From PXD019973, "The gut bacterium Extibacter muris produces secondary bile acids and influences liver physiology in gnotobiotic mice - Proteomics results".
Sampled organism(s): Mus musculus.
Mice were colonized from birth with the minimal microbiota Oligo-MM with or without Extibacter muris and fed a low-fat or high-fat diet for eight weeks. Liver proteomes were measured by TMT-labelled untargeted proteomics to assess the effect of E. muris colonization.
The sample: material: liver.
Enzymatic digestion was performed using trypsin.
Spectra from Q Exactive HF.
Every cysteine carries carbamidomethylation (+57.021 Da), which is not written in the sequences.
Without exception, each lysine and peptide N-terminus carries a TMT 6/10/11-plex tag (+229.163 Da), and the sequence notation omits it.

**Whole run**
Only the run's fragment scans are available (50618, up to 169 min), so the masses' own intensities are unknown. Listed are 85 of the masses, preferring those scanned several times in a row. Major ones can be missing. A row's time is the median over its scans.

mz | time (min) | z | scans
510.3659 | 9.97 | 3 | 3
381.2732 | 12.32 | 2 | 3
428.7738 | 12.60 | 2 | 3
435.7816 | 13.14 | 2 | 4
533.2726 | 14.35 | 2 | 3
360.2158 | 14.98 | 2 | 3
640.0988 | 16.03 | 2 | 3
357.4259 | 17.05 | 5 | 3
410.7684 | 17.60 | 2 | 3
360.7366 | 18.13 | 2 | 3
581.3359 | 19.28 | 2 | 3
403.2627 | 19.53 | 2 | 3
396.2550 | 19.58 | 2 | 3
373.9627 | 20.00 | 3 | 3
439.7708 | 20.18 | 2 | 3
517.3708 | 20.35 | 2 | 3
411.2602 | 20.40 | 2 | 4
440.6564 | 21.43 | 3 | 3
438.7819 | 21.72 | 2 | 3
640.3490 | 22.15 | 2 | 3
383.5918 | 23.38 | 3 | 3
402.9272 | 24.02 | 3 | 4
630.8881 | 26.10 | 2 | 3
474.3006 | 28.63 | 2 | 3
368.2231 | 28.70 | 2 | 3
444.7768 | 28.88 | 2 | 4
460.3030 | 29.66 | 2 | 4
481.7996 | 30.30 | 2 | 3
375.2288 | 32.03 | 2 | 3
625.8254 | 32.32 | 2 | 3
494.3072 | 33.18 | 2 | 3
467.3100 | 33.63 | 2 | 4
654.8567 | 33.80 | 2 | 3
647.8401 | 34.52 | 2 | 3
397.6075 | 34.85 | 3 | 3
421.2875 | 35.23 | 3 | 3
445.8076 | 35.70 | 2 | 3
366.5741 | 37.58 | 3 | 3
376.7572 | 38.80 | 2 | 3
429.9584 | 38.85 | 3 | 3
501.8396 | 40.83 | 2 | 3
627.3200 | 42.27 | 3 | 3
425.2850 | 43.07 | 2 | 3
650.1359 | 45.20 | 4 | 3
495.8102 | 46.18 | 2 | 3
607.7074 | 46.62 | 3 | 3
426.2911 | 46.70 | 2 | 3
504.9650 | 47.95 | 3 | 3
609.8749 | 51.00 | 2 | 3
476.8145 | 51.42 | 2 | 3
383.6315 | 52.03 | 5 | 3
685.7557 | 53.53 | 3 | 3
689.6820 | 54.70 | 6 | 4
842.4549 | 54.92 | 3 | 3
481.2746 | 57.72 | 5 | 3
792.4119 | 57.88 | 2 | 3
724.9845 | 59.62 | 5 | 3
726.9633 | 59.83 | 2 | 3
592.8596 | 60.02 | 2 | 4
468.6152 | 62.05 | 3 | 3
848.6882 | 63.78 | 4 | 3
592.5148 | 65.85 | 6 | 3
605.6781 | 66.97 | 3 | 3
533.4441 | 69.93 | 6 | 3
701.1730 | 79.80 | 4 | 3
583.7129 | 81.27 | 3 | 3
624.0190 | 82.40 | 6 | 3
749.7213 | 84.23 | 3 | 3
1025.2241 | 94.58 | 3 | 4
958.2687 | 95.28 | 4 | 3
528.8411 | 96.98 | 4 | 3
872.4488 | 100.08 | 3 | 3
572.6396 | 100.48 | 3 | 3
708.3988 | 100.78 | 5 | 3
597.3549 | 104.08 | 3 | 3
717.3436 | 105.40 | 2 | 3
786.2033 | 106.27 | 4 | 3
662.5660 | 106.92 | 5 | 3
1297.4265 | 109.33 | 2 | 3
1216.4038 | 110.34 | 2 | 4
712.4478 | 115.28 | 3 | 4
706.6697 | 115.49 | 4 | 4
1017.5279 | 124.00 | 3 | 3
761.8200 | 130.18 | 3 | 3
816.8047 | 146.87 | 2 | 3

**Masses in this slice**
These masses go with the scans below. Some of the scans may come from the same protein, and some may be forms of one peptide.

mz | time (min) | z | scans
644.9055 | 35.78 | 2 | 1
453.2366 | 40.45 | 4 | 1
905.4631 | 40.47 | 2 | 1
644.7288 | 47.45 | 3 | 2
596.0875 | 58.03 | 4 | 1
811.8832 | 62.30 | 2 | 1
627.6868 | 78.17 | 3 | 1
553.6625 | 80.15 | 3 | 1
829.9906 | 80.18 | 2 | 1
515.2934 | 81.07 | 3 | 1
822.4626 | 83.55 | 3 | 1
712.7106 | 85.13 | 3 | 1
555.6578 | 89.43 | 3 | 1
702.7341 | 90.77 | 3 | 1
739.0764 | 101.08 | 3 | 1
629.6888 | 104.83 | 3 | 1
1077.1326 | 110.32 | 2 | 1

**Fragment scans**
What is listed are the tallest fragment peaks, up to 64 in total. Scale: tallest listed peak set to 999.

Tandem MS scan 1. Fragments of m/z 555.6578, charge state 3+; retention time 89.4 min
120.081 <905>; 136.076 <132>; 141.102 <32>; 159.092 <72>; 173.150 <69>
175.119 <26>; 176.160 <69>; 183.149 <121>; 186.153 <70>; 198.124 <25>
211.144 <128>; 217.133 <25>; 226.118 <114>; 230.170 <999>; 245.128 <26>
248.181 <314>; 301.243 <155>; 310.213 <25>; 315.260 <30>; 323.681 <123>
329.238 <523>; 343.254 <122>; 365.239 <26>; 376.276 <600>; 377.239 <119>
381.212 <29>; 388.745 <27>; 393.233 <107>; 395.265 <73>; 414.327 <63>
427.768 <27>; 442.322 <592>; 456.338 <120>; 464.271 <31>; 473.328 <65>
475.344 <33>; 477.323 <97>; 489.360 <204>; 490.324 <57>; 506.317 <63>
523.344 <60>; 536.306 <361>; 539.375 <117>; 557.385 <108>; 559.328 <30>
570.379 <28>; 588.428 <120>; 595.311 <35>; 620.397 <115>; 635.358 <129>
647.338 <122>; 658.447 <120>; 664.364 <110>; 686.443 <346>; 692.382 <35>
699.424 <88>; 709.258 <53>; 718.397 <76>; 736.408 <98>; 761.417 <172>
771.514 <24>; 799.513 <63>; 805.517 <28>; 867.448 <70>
Assignment: VIPFFAPQCK
Conf.: 99%
Protein: All-trans-retinol dehydrogenase [NAD(+)] ADH4 (Adh4, Q9QYY9)
Annotation: 120.081 [immonium F], 183.149 [int(IP-CO)], 198.124 [int(PQ-CO)], 211.144 [int(IP)], 217.133 [int(PF-CO)], 226.118 [int(PQ)], 230.170 [cleaved tag], 245.128 [int(PF)], 301.243 [a1+], 329.238 [b1+], 376.276 [y1+], 381.212 [y4++], 414.327 [a2+], 442.322 [b2+], 536.306 [y2+], 539.375 [b3+], 647.338 [y3-NH3+], 658.447 [a4+], 664.364 [y3+], 686.443 [b4+], 761.417 [y4+]

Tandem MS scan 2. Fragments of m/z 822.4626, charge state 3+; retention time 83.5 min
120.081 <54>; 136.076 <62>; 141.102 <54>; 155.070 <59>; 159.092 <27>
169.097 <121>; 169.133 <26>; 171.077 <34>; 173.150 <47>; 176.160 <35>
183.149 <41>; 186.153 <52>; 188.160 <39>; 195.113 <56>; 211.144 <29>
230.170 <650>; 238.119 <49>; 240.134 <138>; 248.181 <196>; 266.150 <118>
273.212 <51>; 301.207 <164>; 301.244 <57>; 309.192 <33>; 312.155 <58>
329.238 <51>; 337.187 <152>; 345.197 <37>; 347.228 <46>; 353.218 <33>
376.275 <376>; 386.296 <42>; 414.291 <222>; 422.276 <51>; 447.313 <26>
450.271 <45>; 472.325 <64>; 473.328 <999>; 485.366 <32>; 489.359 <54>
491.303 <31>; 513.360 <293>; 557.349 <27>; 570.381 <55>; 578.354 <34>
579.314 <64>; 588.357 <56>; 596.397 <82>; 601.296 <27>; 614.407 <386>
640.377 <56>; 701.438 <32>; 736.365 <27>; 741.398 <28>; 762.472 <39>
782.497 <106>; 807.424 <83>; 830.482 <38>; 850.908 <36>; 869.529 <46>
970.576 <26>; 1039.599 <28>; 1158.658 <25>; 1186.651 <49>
Assignment: ALVTPASTSEPPAALELDPK
Conf.: 90%
Protein: Receptor expression-enhancing protein 6 (Reep6, Q9JM62)
Annotation: 141.102 [int(PA-CO)], 169.097 [int(PA)], 195.113 [int(PP)], 230.170 [cleaved tag], 240.134 [int(PAA)], 266.150 [int(PPA)], 273.212 [a1+], 301.207 [b1+], 337.187 [int(PPAA)], 353.218 [int(PAAL)], 376.275 [y1+], 386.296 [a2+], 414.291 [b2+], 450.271 [int(PPAAL)], 473.328 [y2+], 485.366 [a3+], 513.360 [b3+], 579.314 [int(PPAALE)], 588.357 [y3+], 596.397 [b4-H2O+], 614.407 [b4+], 640.377 [y10++], 701.438 [y4+], 782.497 [b6+], 830.482 [y5+], 869.529 [b7+], 970.576 [b8+], 1039.599 [b9-H2O+], 1158.658 [a10+], 1186.651 [b10+]

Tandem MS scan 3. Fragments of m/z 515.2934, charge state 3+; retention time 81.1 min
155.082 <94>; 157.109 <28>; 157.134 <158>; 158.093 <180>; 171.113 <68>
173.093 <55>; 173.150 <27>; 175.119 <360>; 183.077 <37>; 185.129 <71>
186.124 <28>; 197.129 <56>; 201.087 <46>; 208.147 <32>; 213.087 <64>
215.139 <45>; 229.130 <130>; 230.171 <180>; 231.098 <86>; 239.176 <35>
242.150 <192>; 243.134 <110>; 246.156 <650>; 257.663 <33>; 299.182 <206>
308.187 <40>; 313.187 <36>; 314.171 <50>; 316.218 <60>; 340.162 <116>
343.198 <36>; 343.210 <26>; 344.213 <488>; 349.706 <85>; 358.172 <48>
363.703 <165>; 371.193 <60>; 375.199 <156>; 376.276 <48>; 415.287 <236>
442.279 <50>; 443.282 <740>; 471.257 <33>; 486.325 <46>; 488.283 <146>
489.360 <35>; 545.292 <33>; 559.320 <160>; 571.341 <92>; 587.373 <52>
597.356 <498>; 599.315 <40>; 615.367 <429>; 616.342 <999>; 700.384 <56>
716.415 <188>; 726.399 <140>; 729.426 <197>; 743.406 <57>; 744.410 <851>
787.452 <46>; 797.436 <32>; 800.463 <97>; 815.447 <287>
Assignment: NVATEALGALEAR
Conf.: 99%
Protein: Receptor expression-enhancing protein 6 (Reep6, Q9JM62)
Annotation: 155.082 [int(AT-H2O)], 157.109 [y1-H2O+], 157.134 [int(AL-CO)], 158.093 [y1-NH3+], 171.113 [int(VA)], 173.093 [int(AT)], 175.119 [y1+], 183.077 [int(EA-H2O)], 185.129 [int(AL)], 201.087 [int(EA)], 213.087 [int(TE-H2O)], 215.139 [int(LE-CO)], 229.130 [y2-NH3+], 230.171 [cleaved tag], 231.098 [int(TE)], 242.150 [int(ALG)], 243.134 [int(LE)], 246.156 [y2+], 313.187 [int(ALGA)], 314.171 [int(EAL)], 316.218 [a1+], 344.213 [b1+], 358.172 [y3-NH3+], 371.193 [int(EALG)], 375.199 [y3+], 415.287 [a2+], 443.282 [b2+], 471.257 [y4-NH3+], 486.325 [a3+], 488.283 [y4+], 559.320 [y5+], 587.373 [a4+], 597.356 [b4-H2O+], 599.315 [y6-NH3+], 615.367 [b4+], 616.342 [y6+], 716.415 [a5+], 726.399 [b5-H2O+], 729.426 [y7+], 744.410 [b5+], 787.452 [a6+], 797.436 [b6-H2O+], 800.463 [y8+], 815.447 [b6+]

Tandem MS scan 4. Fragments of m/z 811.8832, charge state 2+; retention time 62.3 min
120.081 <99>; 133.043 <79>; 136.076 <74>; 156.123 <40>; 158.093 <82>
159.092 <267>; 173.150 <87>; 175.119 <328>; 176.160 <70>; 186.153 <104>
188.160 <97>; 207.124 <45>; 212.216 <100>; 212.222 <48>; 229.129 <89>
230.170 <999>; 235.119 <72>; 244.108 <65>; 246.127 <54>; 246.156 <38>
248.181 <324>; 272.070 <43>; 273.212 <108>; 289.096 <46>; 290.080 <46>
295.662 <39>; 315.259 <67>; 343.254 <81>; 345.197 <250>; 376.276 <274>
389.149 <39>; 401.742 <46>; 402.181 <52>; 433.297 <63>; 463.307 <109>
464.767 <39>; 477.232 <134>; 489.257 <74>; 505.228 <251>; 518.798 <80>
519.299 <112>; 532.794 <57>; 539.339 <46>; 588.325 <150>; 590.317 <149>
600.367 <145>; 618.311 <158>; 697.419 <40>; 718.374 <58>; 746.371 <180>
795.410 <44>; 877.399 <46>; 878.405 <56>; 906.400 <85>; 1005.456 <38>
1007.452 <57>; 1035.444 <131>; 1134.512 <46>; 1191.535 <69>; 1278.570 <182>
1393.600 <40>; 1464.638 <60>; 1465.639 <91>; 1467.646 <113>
Assignment: DCIQCEVGWAR
Conf.: 99%
Protein: Protein disulfide isomerase Creld2 (Creld2, Q9CYA0)
Annotation: 133.043 [immonium C(cam)], 158.093 [y1-NH3+], 159.092 [immonium W], 175.119 [y1+], 229.129 [y2-NH3+], 230.170 [cleaved tag], 246.156 [y2+], 345.197 [b1+], 389.149 [int(CEV)], 402.181 [int(CIQ)], 477.232 [a2+], 489.257 [y4+], 505.228 [b2+], 588.325 [y5+], 590.317 [a3+], 618.311 [b3+], 718.374 [a4+], 746.371 [b4+], 877.399 [y7+], 878.405 [a5+], 906.400 [b5+], 1005.456 [y8+], 1007.452 [a6+], 1035.444 [b6+], 1134.512 [b7+], 1191.535 [b8+], 1278.570 [y10+]

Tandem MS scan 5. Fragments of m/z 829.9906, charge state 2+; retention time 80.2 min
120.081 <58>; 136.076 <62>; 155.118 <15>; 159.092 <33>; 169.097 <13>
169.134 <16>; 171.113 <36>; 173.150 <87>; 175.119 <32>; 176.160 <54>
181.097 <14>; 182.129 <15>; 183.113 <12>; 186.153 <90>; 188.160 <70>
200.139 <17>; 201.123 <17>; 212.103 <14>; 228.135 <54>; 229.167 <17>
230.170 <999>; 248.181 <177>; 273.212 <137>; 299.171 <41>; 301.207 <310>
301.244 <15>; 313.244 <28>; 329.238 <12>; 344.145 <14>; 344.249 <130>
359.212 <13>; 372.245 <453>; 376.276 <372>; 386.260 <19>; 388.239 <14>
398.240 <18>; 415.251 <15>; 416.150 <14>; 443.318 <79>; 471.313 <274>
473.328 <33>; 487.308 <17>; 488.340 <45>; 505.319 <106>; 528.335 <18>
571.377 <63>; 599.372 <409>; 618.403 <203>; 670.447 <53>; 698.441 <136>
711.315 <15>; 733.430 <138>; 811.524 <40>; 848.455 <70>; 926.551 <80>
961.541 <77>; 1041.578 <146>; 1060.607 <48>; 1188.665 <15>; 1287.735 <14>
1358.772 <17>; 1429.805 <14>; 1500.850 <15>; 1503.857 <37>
Assignment: AAVQVLDDIEK
Conf.: 99%
Protein: Methylmalonyl-CoA mutase, mitochondrial (Mmut, P16332)
Annotation: 171.113 [int(AV)], 200.139 [int(VQ-CO)], 228.135 [int(VQ)], 230.170 [cleaved tag], 273.212 [a1+], 299.171 [int(AVQ)], 301.207 [b1+], 344.145 [int(LDD)], 344.249 [a2+], 372.245 [b2+], 376.276 [y1+], 398.240 [int(AVQV)], 443.318 [a3+], 471.313 [b3+], 487.308 [y2-H2O+], 505.319 [y2+], 571.377 [a4+], 599.372 [b4+], 618.403 [y3+], 670.447 [a5+], 698.441 [b5+], 733.430 [y4+], 811.524 [b6+], 848.455 [y5+], 926.551 [b7+], 961.541 [y6+], 1041.578 [b8+], 1060.607 [y7+], 1188.665 [y8+], 1287.735 [y9+], 1358.772 [y10+]

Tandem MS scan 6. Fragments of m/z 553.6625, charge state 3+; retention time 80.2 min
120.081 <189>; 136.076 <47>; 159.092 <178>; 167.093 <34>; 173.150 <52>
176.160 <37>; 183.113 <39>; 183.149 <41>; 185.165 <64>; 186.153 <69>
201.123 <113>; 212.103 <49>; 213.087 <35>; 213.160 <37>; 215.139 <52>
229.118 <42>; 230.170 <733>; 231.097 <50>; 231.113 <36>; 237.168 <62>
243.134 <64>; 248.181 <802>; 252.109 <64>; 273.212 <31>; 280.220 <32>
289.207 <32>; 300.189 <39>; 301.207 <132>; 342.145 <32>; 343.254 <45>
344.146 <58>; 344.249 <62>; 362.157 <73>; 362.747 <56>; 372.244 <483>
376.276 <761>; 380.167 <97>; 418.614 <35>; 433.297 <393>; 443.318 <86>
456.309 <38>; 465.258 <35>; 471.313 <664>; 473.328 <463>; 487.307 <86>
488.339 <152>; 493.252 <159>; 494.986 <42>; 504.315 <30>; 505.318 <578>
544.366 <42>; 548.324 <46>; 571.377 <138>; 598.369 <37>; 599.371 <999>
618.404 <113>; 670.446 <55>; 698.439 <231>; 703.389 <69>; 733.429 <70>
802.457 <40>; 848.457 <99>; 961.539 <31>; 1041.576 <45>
Same neutral mass as scan 5, in a different charge state and at about the same time. Shared peaks include scan 5's b5+, b8+, y1+, y2+, y3+, y4+, y5+ and y6+.
Assignment: AAVQVLDDIEK
Conf.: 99%
Protein: Methylmalonyl-CoA mutase, mitochondrial (Mmut, P16332)
Annotation: 185.165 [int(VL-CO)], 201.123 [int(LD-CO)], 213.160 [int(VL)], 215.139 [int(IE-CO)], 229.118 [int(LD)], 230.170 [cleaved tag], 243.134 [int(IE)], 273.212 [a1+], 301.207 [b1+], 344.146 [int(LDD)], 344.249 [a2+], 372.244 [b2+], 376.276 [y1+], 443.318 [a3+], 471.313 [b3+], 487.307 [y2-H2O+], 505.318 [y2+], 571.377 [a4+], 599.371 [b4+], 618.404 [y3+], 670.446 [a5+], 698.439 [b5+], 733.429 [y4+], 848.457 [y5+], 961.539 [y6+], 1041.576 [b8+]

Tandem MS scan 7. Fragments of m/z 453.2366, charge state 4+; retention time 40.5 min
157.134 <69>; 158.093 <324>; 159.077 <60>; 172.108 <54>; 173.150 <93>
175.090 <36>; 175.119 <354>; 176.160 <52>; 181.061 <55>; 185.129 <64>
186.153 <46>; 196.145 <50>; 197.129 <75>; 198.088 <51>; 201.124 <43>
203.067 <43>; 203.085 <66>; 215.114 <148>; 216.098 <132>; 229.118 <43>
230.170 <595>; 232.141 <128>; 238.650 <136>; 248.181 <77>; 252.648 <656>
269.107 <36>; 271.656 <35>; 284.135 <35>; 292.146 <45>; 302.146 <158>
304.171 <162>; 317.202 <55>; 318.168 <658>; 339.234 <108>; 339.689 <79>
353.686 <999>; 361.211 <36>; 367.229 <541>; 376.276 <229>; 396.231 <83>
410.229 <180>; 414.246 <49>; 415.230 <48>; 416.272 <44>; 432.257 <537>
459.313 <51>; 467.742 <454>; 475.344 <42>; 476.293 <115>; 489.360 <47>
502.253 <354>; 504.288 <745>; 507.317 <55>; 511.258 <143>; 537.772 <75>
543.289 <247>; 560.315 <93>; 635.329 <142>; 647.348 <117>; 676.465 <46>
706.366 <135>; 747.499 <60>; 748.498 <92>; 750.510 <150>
Assignment: HHMALDSAASQLSGR
Conf.: 99%
Protein: Receptor expression-enhancing protein 6 (Reep6, Q9JM62)
Annotation: 157.134 [int(AL-CO)], 158.093 [y1-NH3+], 159.077 [int(SA)], 175.090 [int(MA-CO)], 175.119 [y1+], 185.129 [int(AL)], 198.088 [int(SQ-H2O)], 201.124 [int(LS)], 203.067 [int(DS)], 203.085 [int(MA)], 215.114 [y2-NH3+], 216.098 [int(SQ)], 229.118 [int(LD)], 230.170 [cleaved tag], 232.141 [y2+], 252.648 [b2++], 269.107 [int(HM)], 271.656 [y5-H2O++], 302.146 [y3-NH3+], 318.168 [b3++], 339.234 [a1+], 353.686 [b4++], 367.229 [b1+], 410.229 [b5++], 414.246 [y4-H2O+], 415.230 [y4-NH3+], 432.257 [y4+], 467.742 [b6++], 476.293 [a2+], 502.253 [b7-H2O++], 504.288 [b2+], 511.258 [b7++], 537.772 [b8-H2O++], 543.289 [y5-NH3+], 560.315 [y5+], 635.329 [b3+], 647.348 [y6+], 706.366 [b4+]

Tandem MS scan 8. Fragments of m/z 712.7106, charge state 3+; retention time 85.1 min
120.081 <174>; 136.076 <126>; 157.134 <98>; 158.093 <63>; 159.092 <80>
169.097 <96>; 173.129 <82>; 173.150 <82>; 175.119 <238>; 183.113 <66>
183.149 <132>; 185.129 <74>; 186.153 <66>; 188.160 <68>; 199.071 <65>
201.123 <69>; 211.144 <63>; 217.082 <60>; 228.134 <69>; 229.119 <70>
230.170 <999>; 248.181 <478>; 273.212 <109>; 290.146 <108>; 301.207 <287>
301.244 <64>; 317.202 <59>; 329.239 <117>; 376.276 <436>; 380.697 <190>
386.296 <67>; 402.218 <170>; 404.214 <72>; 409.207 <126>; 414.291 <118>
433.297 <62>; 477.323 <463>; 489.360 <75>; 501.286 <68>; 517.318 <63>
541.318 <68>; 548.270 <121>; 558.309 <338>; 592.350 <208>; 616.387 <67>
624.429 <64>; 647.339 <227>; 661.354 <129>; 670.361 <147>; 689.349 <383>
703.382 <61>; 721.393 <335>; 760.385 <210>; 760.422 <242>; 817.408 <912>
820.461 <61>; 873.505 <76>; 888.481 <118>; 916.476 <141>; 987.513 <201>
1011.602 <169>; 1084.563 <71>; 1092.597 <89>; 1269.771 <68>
Assignment: GDVGMAGVAIDTVEDTK
Conf.: 99%
Protein: Methylmalonyl-CoA mutase, mitochondrial (Mmut, P16332)
Annotation: 228.134 [int(AGV)], 230.170 [cleaved tag], 376.276 [y1+], 402.218 [b2+], 477.323 [y2+], 501.286 [b3+], 558.309 [b4+], 592.350 [y3+], 661.354 [a5+], 689.349 [b5+], 703.382 [y4-H2O+], 721.393 [y4+], 760.385 [b6+], 817.408 [b7+], 820.461 [y5+], 888.481 [a8+], 916.476 [b8+], 987.513 [b9+]

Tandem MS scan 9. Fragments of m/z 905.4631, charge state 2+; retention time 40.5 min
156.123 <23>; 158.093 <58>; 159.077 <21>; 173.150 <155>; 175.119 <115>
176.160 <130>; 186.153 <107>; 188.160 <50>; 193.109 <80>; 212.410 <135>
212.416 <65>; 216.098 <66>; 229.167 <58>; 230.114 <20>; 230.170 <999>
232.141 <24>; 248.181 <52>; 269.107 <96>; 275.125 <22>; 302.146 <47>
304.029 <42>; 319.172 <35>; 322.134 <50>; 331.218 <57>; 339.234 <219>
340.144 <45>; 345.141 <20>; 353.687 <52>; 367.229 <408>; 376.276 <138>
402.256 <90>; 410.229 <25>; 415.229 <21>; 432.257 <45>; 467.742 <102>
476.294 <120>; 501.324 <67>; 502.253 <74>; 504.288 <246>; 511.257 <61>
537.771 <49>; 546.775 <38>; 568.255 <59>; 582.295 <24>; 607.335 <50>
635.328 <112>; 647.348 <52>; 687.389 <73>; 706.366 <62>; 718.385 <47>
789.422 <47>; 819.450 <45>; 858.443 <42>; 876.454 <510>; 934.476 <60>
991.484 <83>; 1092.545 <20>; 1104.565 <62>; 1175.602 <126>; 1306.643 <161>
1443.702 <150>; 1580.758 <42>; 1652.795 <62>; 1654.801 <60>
The same neutral mass as scan 7, at another charge and at about the same time. The peaks in common include scan 7's b2+, b3+, b4+, b7++, y1+, y2+, y4+ and y6+.
Assignment: HHMALDSAASQLSGR
Conf.: 99%
Protein: Receptor expression-enhancing protein 6 (Reep6, Q9JM62)
Annotation: 158.093 [y1-NH3+], 159.077 [int(SA)], 175.119 [y1+], 216.098 [int(SQ)], 230.114 [int(SAA)], 230.170 [cleaved tag], 232.141 [y2+], 269.107 [int(HM)], 302.146 [y3-NH3+], 319.172 [y3+], 339.234 [a1+], 340.144 [int(HMA)], 345.141 [int(DSAA)], 367.229 [b1+], 415.229 [y4-NH3+], 432.257 [y4+], 476.294 [a2+], 502.253 [b7-H2O++], 504.288 [b2+], 511.257 [b7++], 537.771 [b8-H2O++], 546.775 [b8++], 582.295 [b9++], 607.335 [a3+], 635.328 [b3+], 647.348 [y6+], 706.366 [b4+], 718.385 [y7+], 789.422 [y8+], 819.450 [b5+], 858.443 [y9-H2O+], 876.454 [y9+], 934.476 [b6+], 991.484 [y10+], 1092.545 [b8+], 1104.565 [y11+], 1175.602 [y12+], 1306.643 [y13+], 1443.702 [y14+]

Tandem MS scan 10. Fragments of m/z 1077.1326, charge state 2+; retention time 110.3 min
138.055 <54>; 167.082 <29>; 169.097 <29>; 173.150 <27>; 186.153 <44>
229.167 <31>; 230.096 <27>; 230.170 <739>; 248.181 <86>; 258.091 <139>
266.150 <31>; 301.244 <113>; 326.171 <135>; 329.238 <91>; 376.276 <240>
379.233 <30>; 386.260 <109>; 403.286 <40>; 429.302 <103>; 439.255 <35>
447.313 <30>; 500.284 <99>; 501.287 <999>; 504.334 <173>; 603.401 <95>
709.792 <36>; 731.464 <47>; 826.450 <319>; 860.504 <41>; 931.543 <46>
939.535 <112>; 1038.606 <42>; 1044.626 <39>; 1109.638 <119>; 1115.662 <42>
Assignment: VGDPLDLVALAEQVQK
Conf.: 99%
Protein: Uncharacterized protein C1orf50 homolog (Q5EBG8)
Annotation: 230.170 [cleaved tag], 301.244 [a1+], 326.171 [int(DPL)], 329.238 [b1+], 376.276 [y1+], 386.260 [b2+], 439.255 [int(PLDL)], 501.287 [b3+], 504.334 [y2+], 603.401 [y3+], 731.464 [y4+], 826.450 [b6+], 860.504 [y5+], 931.543 [y6+], 939.535 [b7+], 1038.606 [b8+], 1044.626 [y7+], 1109.638 [b9+], 1115.662 [y8+]

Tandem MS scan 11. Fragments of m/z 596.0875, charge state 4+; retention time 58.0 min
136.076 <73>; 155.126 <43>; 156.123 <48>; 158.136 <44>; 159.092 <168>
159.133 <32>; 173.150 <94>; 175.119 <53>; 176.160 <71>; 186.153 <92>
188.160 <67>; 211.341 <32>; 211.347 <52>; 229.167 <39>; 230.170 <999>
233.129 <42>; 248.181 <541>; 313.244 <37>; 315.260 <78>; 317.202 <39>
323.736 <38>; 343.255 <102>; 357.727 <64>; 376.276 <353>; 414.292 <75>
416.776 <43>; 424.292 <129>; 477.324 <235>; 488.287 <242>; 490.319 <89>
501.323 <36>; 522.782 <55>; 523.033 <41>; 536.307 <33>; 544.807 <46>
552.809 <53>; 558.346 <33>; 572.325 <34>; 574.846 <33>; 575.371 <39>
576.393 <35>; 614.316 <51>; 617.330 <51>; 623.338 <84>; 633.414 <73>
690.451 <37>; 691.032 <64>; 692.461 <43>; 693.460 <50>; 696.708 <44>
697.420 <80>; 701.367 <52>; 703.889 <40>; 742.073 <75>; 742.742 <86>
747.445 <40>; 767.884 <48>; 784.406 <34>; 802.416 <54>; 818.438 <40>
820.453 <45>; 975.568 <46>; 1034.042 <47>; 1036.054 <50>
Assignment: SKWDEEWDKNK
Conf.: 99%
Protein: Clathrin interactor 1 (Clint1, Q99KN9)
Annotation: 159.092 [immonium W], 230.170 [cleaved tag], 317.202 [b1+], 376.276 [y1+], 424.292 [y3++], 488.287 [b4++], 490.319 [y2+], 552.809 [b5++], 574.846 [y5++], 617.330 [b6++], 701.367 [b7-H2O++], 703.889 [y7++], 767.884 [b8++], 975.568 [b4+]

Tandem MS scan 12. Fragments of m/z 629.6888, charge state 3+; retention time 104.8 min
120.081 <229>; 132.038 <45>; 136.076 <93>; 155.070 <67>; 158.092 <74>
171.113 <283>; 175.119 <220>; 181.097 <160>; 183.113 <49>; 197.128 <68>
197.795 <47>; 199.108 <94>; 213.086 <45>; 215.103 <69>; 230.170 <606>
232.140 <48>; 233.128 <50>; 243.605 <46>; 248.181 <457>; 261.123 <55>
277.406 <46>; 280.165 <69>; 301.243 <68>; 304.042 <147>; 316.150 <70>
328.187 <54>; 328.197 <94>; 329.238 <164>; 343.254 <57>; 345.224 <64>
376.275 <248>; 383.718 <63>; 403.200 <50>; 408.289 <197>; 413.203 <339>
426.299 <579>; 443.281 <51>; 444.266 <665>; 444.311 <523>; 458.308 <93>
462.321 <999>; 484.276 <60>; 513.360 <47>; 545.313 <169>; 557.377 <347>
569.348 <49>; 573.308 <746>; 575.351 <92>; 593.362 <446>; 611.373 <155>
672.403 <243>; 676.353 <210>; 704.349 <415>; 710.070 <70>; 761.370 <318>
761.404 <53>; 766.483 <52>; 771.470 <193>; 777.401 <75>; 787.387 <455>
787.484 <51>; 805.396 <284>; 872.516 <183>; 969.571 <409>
Assignment: VDEMTIPTVDVILGR
Conf.: 99%
Protein: a variant or close relative of All-trans-retinol dehydrogenase [NAD(+)] ADH4 (Adh4, Q9QYY9)
Annotation: 158.092 [y1-NH3+], 175.119 [y1+], 230.170 [cleaved tag], 232.140 [y2+], 301.243 [a1+], 316.150 [int(TVD)], 328.187 [int(DVI)], 328.197 [y3-NH3+], 329.238 [b1+], 345.224 [y3+], 413.203 [int(PTVD)], 444.266 [b2+], 458.308 [y4+], 545.313 [a3+], 557.377 [y5+], 573.308 [b3+], 672.403 [y6+], 676.353 [a4+], 704.349 [b4+], 771.470 [y7+], 777.401 [a5+], 787.387 [b5-H2O+], 805.396 [b5+], 872.516 [y8+], 969.571 [y9+]

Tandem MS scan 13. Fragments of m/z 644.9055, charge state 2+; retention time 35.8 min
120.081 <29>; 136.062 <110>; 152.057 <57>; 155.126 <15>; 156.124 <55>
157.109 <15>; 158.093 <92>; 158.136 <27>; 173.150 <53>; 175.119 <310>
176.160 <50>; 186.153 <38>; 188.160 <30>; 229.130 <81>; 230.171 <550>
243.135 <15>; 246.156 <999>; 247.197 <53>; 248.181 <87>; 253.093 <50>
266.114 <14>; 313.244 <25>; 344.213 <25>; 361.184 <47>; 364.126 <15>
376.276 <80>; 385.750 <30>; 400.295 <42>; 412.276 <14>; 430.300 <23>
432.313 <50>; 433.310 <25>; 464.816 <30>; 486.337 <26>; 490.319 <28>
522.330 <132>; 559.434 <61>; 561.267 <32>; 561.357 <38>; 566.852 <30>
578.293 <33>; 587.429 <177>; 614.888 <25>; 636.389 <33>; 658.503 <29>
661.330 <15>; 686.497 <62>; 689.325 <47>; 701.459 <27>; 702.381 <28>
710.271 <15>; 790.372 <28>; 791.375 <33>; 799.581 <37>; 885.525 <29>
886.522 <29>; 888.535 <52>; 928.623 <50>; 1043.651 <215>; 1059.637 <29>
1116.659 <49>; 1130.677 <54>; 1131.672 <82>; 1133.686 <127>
Assignment: KVLEDAR
Conf.: 99%
Protein: Uncharacterized protein C1orf50 homolog (Q5EBG8)
Annotation: 157.109 [y1-H2O+], 158.093 [y1-NH3+], 175.119 [y1+], 229.130 [y2-NH3+], 230.171 [cleaved tag], 243.135 [int(LE)], 246.156 [y2+], 361.184 [y3+], 464.816 [b4++], 522.330 [b5++], 559.434 [a1+], 587.429 [b1+], 636.389 [p-NH3++], 658.503 [a2+], 686.497 [b2+], 702.381 [y6+], 799.581 [b3+], 928.623 [b4+], 1043.651 [b5+]

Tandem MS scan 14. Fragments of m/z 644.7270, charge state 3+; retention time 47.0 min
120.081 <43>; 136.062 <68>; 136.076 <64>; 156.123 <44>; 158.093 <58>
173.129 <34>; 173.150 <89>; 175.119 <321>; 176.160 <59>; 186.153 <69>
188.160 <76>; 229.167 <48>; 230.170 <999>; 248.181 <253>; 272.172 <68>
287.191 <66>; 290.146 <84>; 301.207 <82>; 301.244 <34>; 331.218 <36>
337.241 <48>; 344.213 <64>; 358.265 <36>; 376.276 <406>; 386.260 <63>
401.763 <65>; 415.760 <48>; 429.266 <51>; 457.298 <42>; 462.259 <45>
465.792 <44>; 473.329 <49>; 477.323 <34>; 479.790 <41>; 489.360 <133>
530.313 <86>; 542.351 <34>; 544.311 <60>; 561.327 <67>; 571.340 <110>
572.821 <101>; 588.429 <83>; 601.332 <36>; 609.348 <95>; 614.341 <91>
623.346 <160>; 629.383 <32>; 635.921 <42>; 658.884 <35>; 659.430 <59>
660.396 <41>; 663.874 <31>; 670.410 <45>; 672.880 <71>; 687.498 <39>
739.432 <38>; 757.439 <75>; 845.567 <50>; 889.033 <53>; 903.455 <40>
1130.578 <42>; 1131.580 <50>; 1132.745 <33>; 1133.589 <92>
Assignment: NKEQEGTVVLK
Conf.: 99%
Protein: Intersectin-1 (Itsn1, Q9Z0R4)
Annotation: 230.170 [cleaved tag], 344.213 [b1+], 358.265 [y1-H2O+], 376.276 [y1+], 386.260 [y5-NH3++], 415.760 [b3++], 479.790 [b4++], 489.360 [y2+], 544.311 [b5++], 572.821 [b6++], 588.429 [y3+], 614.341 [b7-H2O++], 623.346 [b7++], 663.874 [b8-H2O++], 672.880 [b8++], 687.498 [y4+], 845.567 [y6+]

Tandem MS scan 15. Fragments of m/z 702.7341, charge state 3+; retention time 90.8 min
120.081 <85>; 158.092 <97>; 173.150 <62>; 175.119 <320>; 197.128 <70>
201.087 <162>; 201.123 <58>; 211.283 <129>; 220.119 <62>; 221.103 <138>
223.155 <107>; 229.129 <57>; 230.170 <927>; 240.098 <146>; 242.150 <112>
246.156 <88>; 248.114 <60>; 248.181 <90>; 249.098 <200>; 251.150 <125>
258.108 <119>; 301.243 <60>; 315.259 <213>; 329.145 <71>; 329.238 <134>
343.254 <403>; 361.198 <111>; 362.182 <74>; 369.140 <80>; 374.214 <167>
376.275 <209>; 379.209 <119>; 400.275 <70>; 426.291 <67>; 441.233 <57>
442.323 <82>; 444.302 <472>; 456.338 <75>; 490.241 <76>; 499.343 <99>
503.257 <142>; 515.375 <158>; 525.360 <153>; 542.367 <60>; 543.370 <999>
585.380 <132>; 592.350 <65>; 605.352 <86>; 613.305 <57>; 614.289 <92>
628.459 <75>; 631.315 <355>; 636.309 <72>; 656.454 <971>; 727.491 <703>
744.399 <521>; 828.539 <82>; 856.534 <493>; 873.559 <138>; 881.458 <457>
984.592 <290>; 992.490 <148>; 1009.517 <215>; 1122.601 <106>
Assignment: LTVIAEQIQHLQEQAR
Conf.: 99%
Protein: Uncharacterized protein C1orf50 homolog (Q5EBG8)
Annotation: 158.092 [y1-NH3+], 175.119 [y1+], 201.087 [int(AE)], 201.123 [int(TV)], 223.155 [int(HL-CO)], 229.129 [y2-NH3+], 230.170 [cleaved tag], 240.098 [int(EQ-H2O)], 242.150 [int(QI)], 246.156 [y2+], 251.150 [int(HL)], 258.108 [int(EQ)], 315.259 [a1+], 329.145 [int(AEQ)], 343.254 [b1+], 374.214 [y3+], 379.209 [int(IQH)], 426.291 [b2-H2O+], 441.233 [y7++], 444.302 [b2+], 503.257 [y4+], 515.375 [a3+], 525.360 [b3-H2O+], 543.370 [b3+], 613.305 [y5-H2O+], 614.289 [y5-NH3+], 628.459 [a4+], 631.315 [y5+], 656.454 [b4+], 727.491 [b5+], 744.399 [y6+], 828.539 [a6+], 856.534 [b6+], 881.458 [y7+], 984.592 [b7+], 992.490 [y8-NH3+], 1009.517 [y8+], 1122.601 [y9+]

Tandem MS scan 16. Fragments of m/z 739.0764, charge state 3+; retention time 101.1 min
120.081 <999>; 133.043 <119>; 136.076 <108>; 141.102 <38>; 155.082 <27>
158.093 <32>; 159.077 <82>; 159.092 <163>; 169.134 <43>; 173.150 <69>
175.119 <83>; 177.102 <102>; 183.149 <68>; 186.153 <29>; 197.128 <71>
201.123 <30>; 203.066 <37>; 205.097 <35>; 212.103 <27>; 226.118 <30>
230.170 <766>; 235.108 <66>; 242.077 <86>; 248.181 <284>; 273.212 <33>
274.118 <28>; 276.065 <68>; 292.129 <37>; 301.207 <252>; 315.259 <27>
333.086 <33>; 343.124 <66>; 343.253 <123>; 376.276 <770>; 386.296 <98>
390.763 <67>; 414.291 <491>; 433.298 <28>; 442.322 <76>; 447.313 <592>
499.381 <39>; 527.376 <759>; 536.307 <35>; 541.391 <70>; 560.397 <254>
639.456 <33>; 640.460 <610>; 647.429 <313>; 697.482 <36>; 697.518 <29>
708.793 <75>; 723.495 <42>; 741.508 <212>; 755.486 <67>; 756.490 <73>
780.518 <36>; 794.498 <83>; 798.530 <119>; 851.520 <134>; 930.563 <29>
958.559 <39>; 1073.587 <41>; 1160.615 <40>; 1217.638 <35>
Assignment: AILITGCDSGFGFSLAK
Conf.: 99%
Protein: D-beta-hydroxybutyrate dehydrogenase, mitochondrial (Bdh1, Q80XN0)
Annotation: 120.081 [immonium F], 133.043 [immonium C(cam)], 159.077 [int(TG)], 177.102 [int(GF-CO)], 201.123 [int(SL)], 203.066 [int(DS)], 205.097 [int(GF)], 230.170 [cleaved tag], 235.108 [int(FS)], 273.212 [a1+], 274.118 [int(SGF-H2O)], 276.065 [int(CD)], 292.129 [int(SGF)], 301.207 [b1+], 333.086 [int(GCD)], 376.276 [y1+], 386.296 [a2+], 414.291 [b2+], 447.313 [y2+], 499.381 [a3+], 527.376 [b3+], 560.397 [y3+], 640.460 [b4+], 647.429 [y4+], 723.495 [b5-H2O+], 741.508 [b5+], 780.518 [b6-H2O+], 794.498 [y5+], 798.530 [b6+], 851.520 [y6+], 930.563 [a7+], 958.559 [b7+], 1073.587 [b8+], 1160.615 [b9+], 1217.638 [b10+]

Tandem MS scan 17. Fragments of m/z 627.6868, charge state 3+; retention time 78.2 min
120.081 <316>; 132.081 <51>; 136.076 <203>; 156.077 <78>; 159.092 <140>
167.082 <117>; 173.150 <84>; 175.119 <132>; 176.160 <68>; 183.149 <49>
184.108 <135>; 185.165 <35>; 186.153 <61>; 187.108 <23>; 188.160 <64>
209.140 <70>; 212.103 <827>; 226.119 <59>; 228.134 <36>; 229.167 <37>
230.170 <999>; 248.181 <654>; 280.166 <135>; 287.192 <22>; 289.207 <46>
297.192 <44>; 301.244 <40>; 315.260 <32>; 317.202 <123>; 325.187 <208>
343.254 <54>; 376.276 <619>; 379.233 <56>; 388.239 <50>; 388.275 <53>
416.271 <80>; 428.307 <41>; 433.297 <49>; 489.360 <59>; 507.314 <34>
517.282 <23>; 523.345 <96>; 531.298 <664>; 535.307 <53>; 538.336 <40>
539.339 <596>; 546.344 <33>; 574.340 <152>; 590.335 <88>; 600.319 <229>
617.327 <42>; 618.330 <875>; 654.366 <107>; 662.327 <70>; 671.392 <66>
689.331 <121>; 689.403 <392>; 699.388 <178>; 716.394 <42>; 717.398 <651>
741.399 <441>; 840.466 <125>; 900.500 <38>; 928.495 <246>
Assignment: SVDSVPNLVSDYK
Conf.: 99%
Protein: All-trans-retinol dehydrogenase [NAD(+)] ADH4 (Adh4, Q9QYY9)
Annotation: 136.076 [immonium Y], 184.108 [int(PN-CO)], 187.108 [int(SV)], 212.103 [int(PN)], 228.134 [int(NL)], 230.170 [cleaved tag], 289.207 [a1+], 317.202 [b1+], 325.187 [int(PNL)], 376.276 [y1+], 388.275 [a2+], 416.271 [b2+], 531.298 [b3+], 539.339 [y2+], 590.335 [a4+], 600.319 [b4-H2O+], 618.330 [b4+], 654.366 [y3+], 689.403 [a5+], 699.388 [b5-H2O+], 717.398 [b5+], 741.399 [y4+], 840.466 [y5+], 900.500 [a7+], 928.495 [b7+]

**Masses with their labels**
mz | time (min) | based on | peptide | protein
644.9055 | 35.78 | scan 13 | KVLEDAR | Uncharacterized protein C1orf50 homolog (Q5EBG8)
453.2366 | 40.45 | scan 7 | HHMALDSAASQLSGR | Reep6
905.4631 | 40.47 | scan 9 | HHMALDSAASQLSGR | Reep6
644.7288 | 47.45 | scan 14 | NKEQEGTVVLK | Itsn1
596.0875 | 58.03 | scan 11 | SKWDEEWDKNK | Clint1
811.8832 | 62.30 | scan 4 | DCIQCEVGWAR | Creld2
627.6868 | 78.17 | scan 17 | SVDSVPNLVSDYK | Adh4
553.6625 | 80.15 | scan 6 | AAVQVLDDIEK | Mmut
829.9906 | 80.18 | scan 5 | AAVQVLDDIEK | Mmut
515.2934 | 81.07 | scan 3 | NVATEALGALEAR | Reep6
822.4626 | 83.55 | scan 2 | ALVTPASTSEPPAALELDPK | Reep6
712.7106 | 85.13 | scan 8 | GDVGMAGVAIDTVEDTK | Mmut
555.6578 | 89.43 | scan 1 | VIPFFAPQCK | Adh4
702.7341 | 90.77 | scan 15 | LTVIAEQIQHLQEQAR | Uncharacterized protein C1orf50 homolog (Q5EBG8)
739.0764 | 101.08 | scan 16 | AILITGCDSGFGFSLAK | Bdh1
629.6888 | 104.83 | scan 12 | VDEMTIPTVDVILGR | a variant or close relative of Adh4
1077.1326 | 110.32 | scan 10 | VGDPLDLVALAEQVQK | Uncharacterized protein C1orf50 homolog (Q5EBG8)

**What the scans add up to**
- Scans 1, 12 and 17: 3 peptides of All-trans-retinol dehydrogenase [NAD(+)] ADH4 (Adh4, Q9QYY9) or of its close relatives.
- Scans 2, 3, 7 and 9: 3 peptides of Receptor expression-enhancing protein 6 (Reep6, Q9JM62). These scans cover residues 16-28, 147-161 and 182-201 of its 201 residues.
- Scans 5, 6 and 8: 2 peptides of Methylmalonyl-CoA mutase, mitochondrial (Mmut, P16332). These scans cover residues 153-169 and 729-739 of its 748 residues.
- Scans 10, 13 and 15: 3 peptides of Uncharacterized protein C1orf50 homolog (Q5EBG8). These scans cover residues 50-65 and 78-100 of its 199 residues.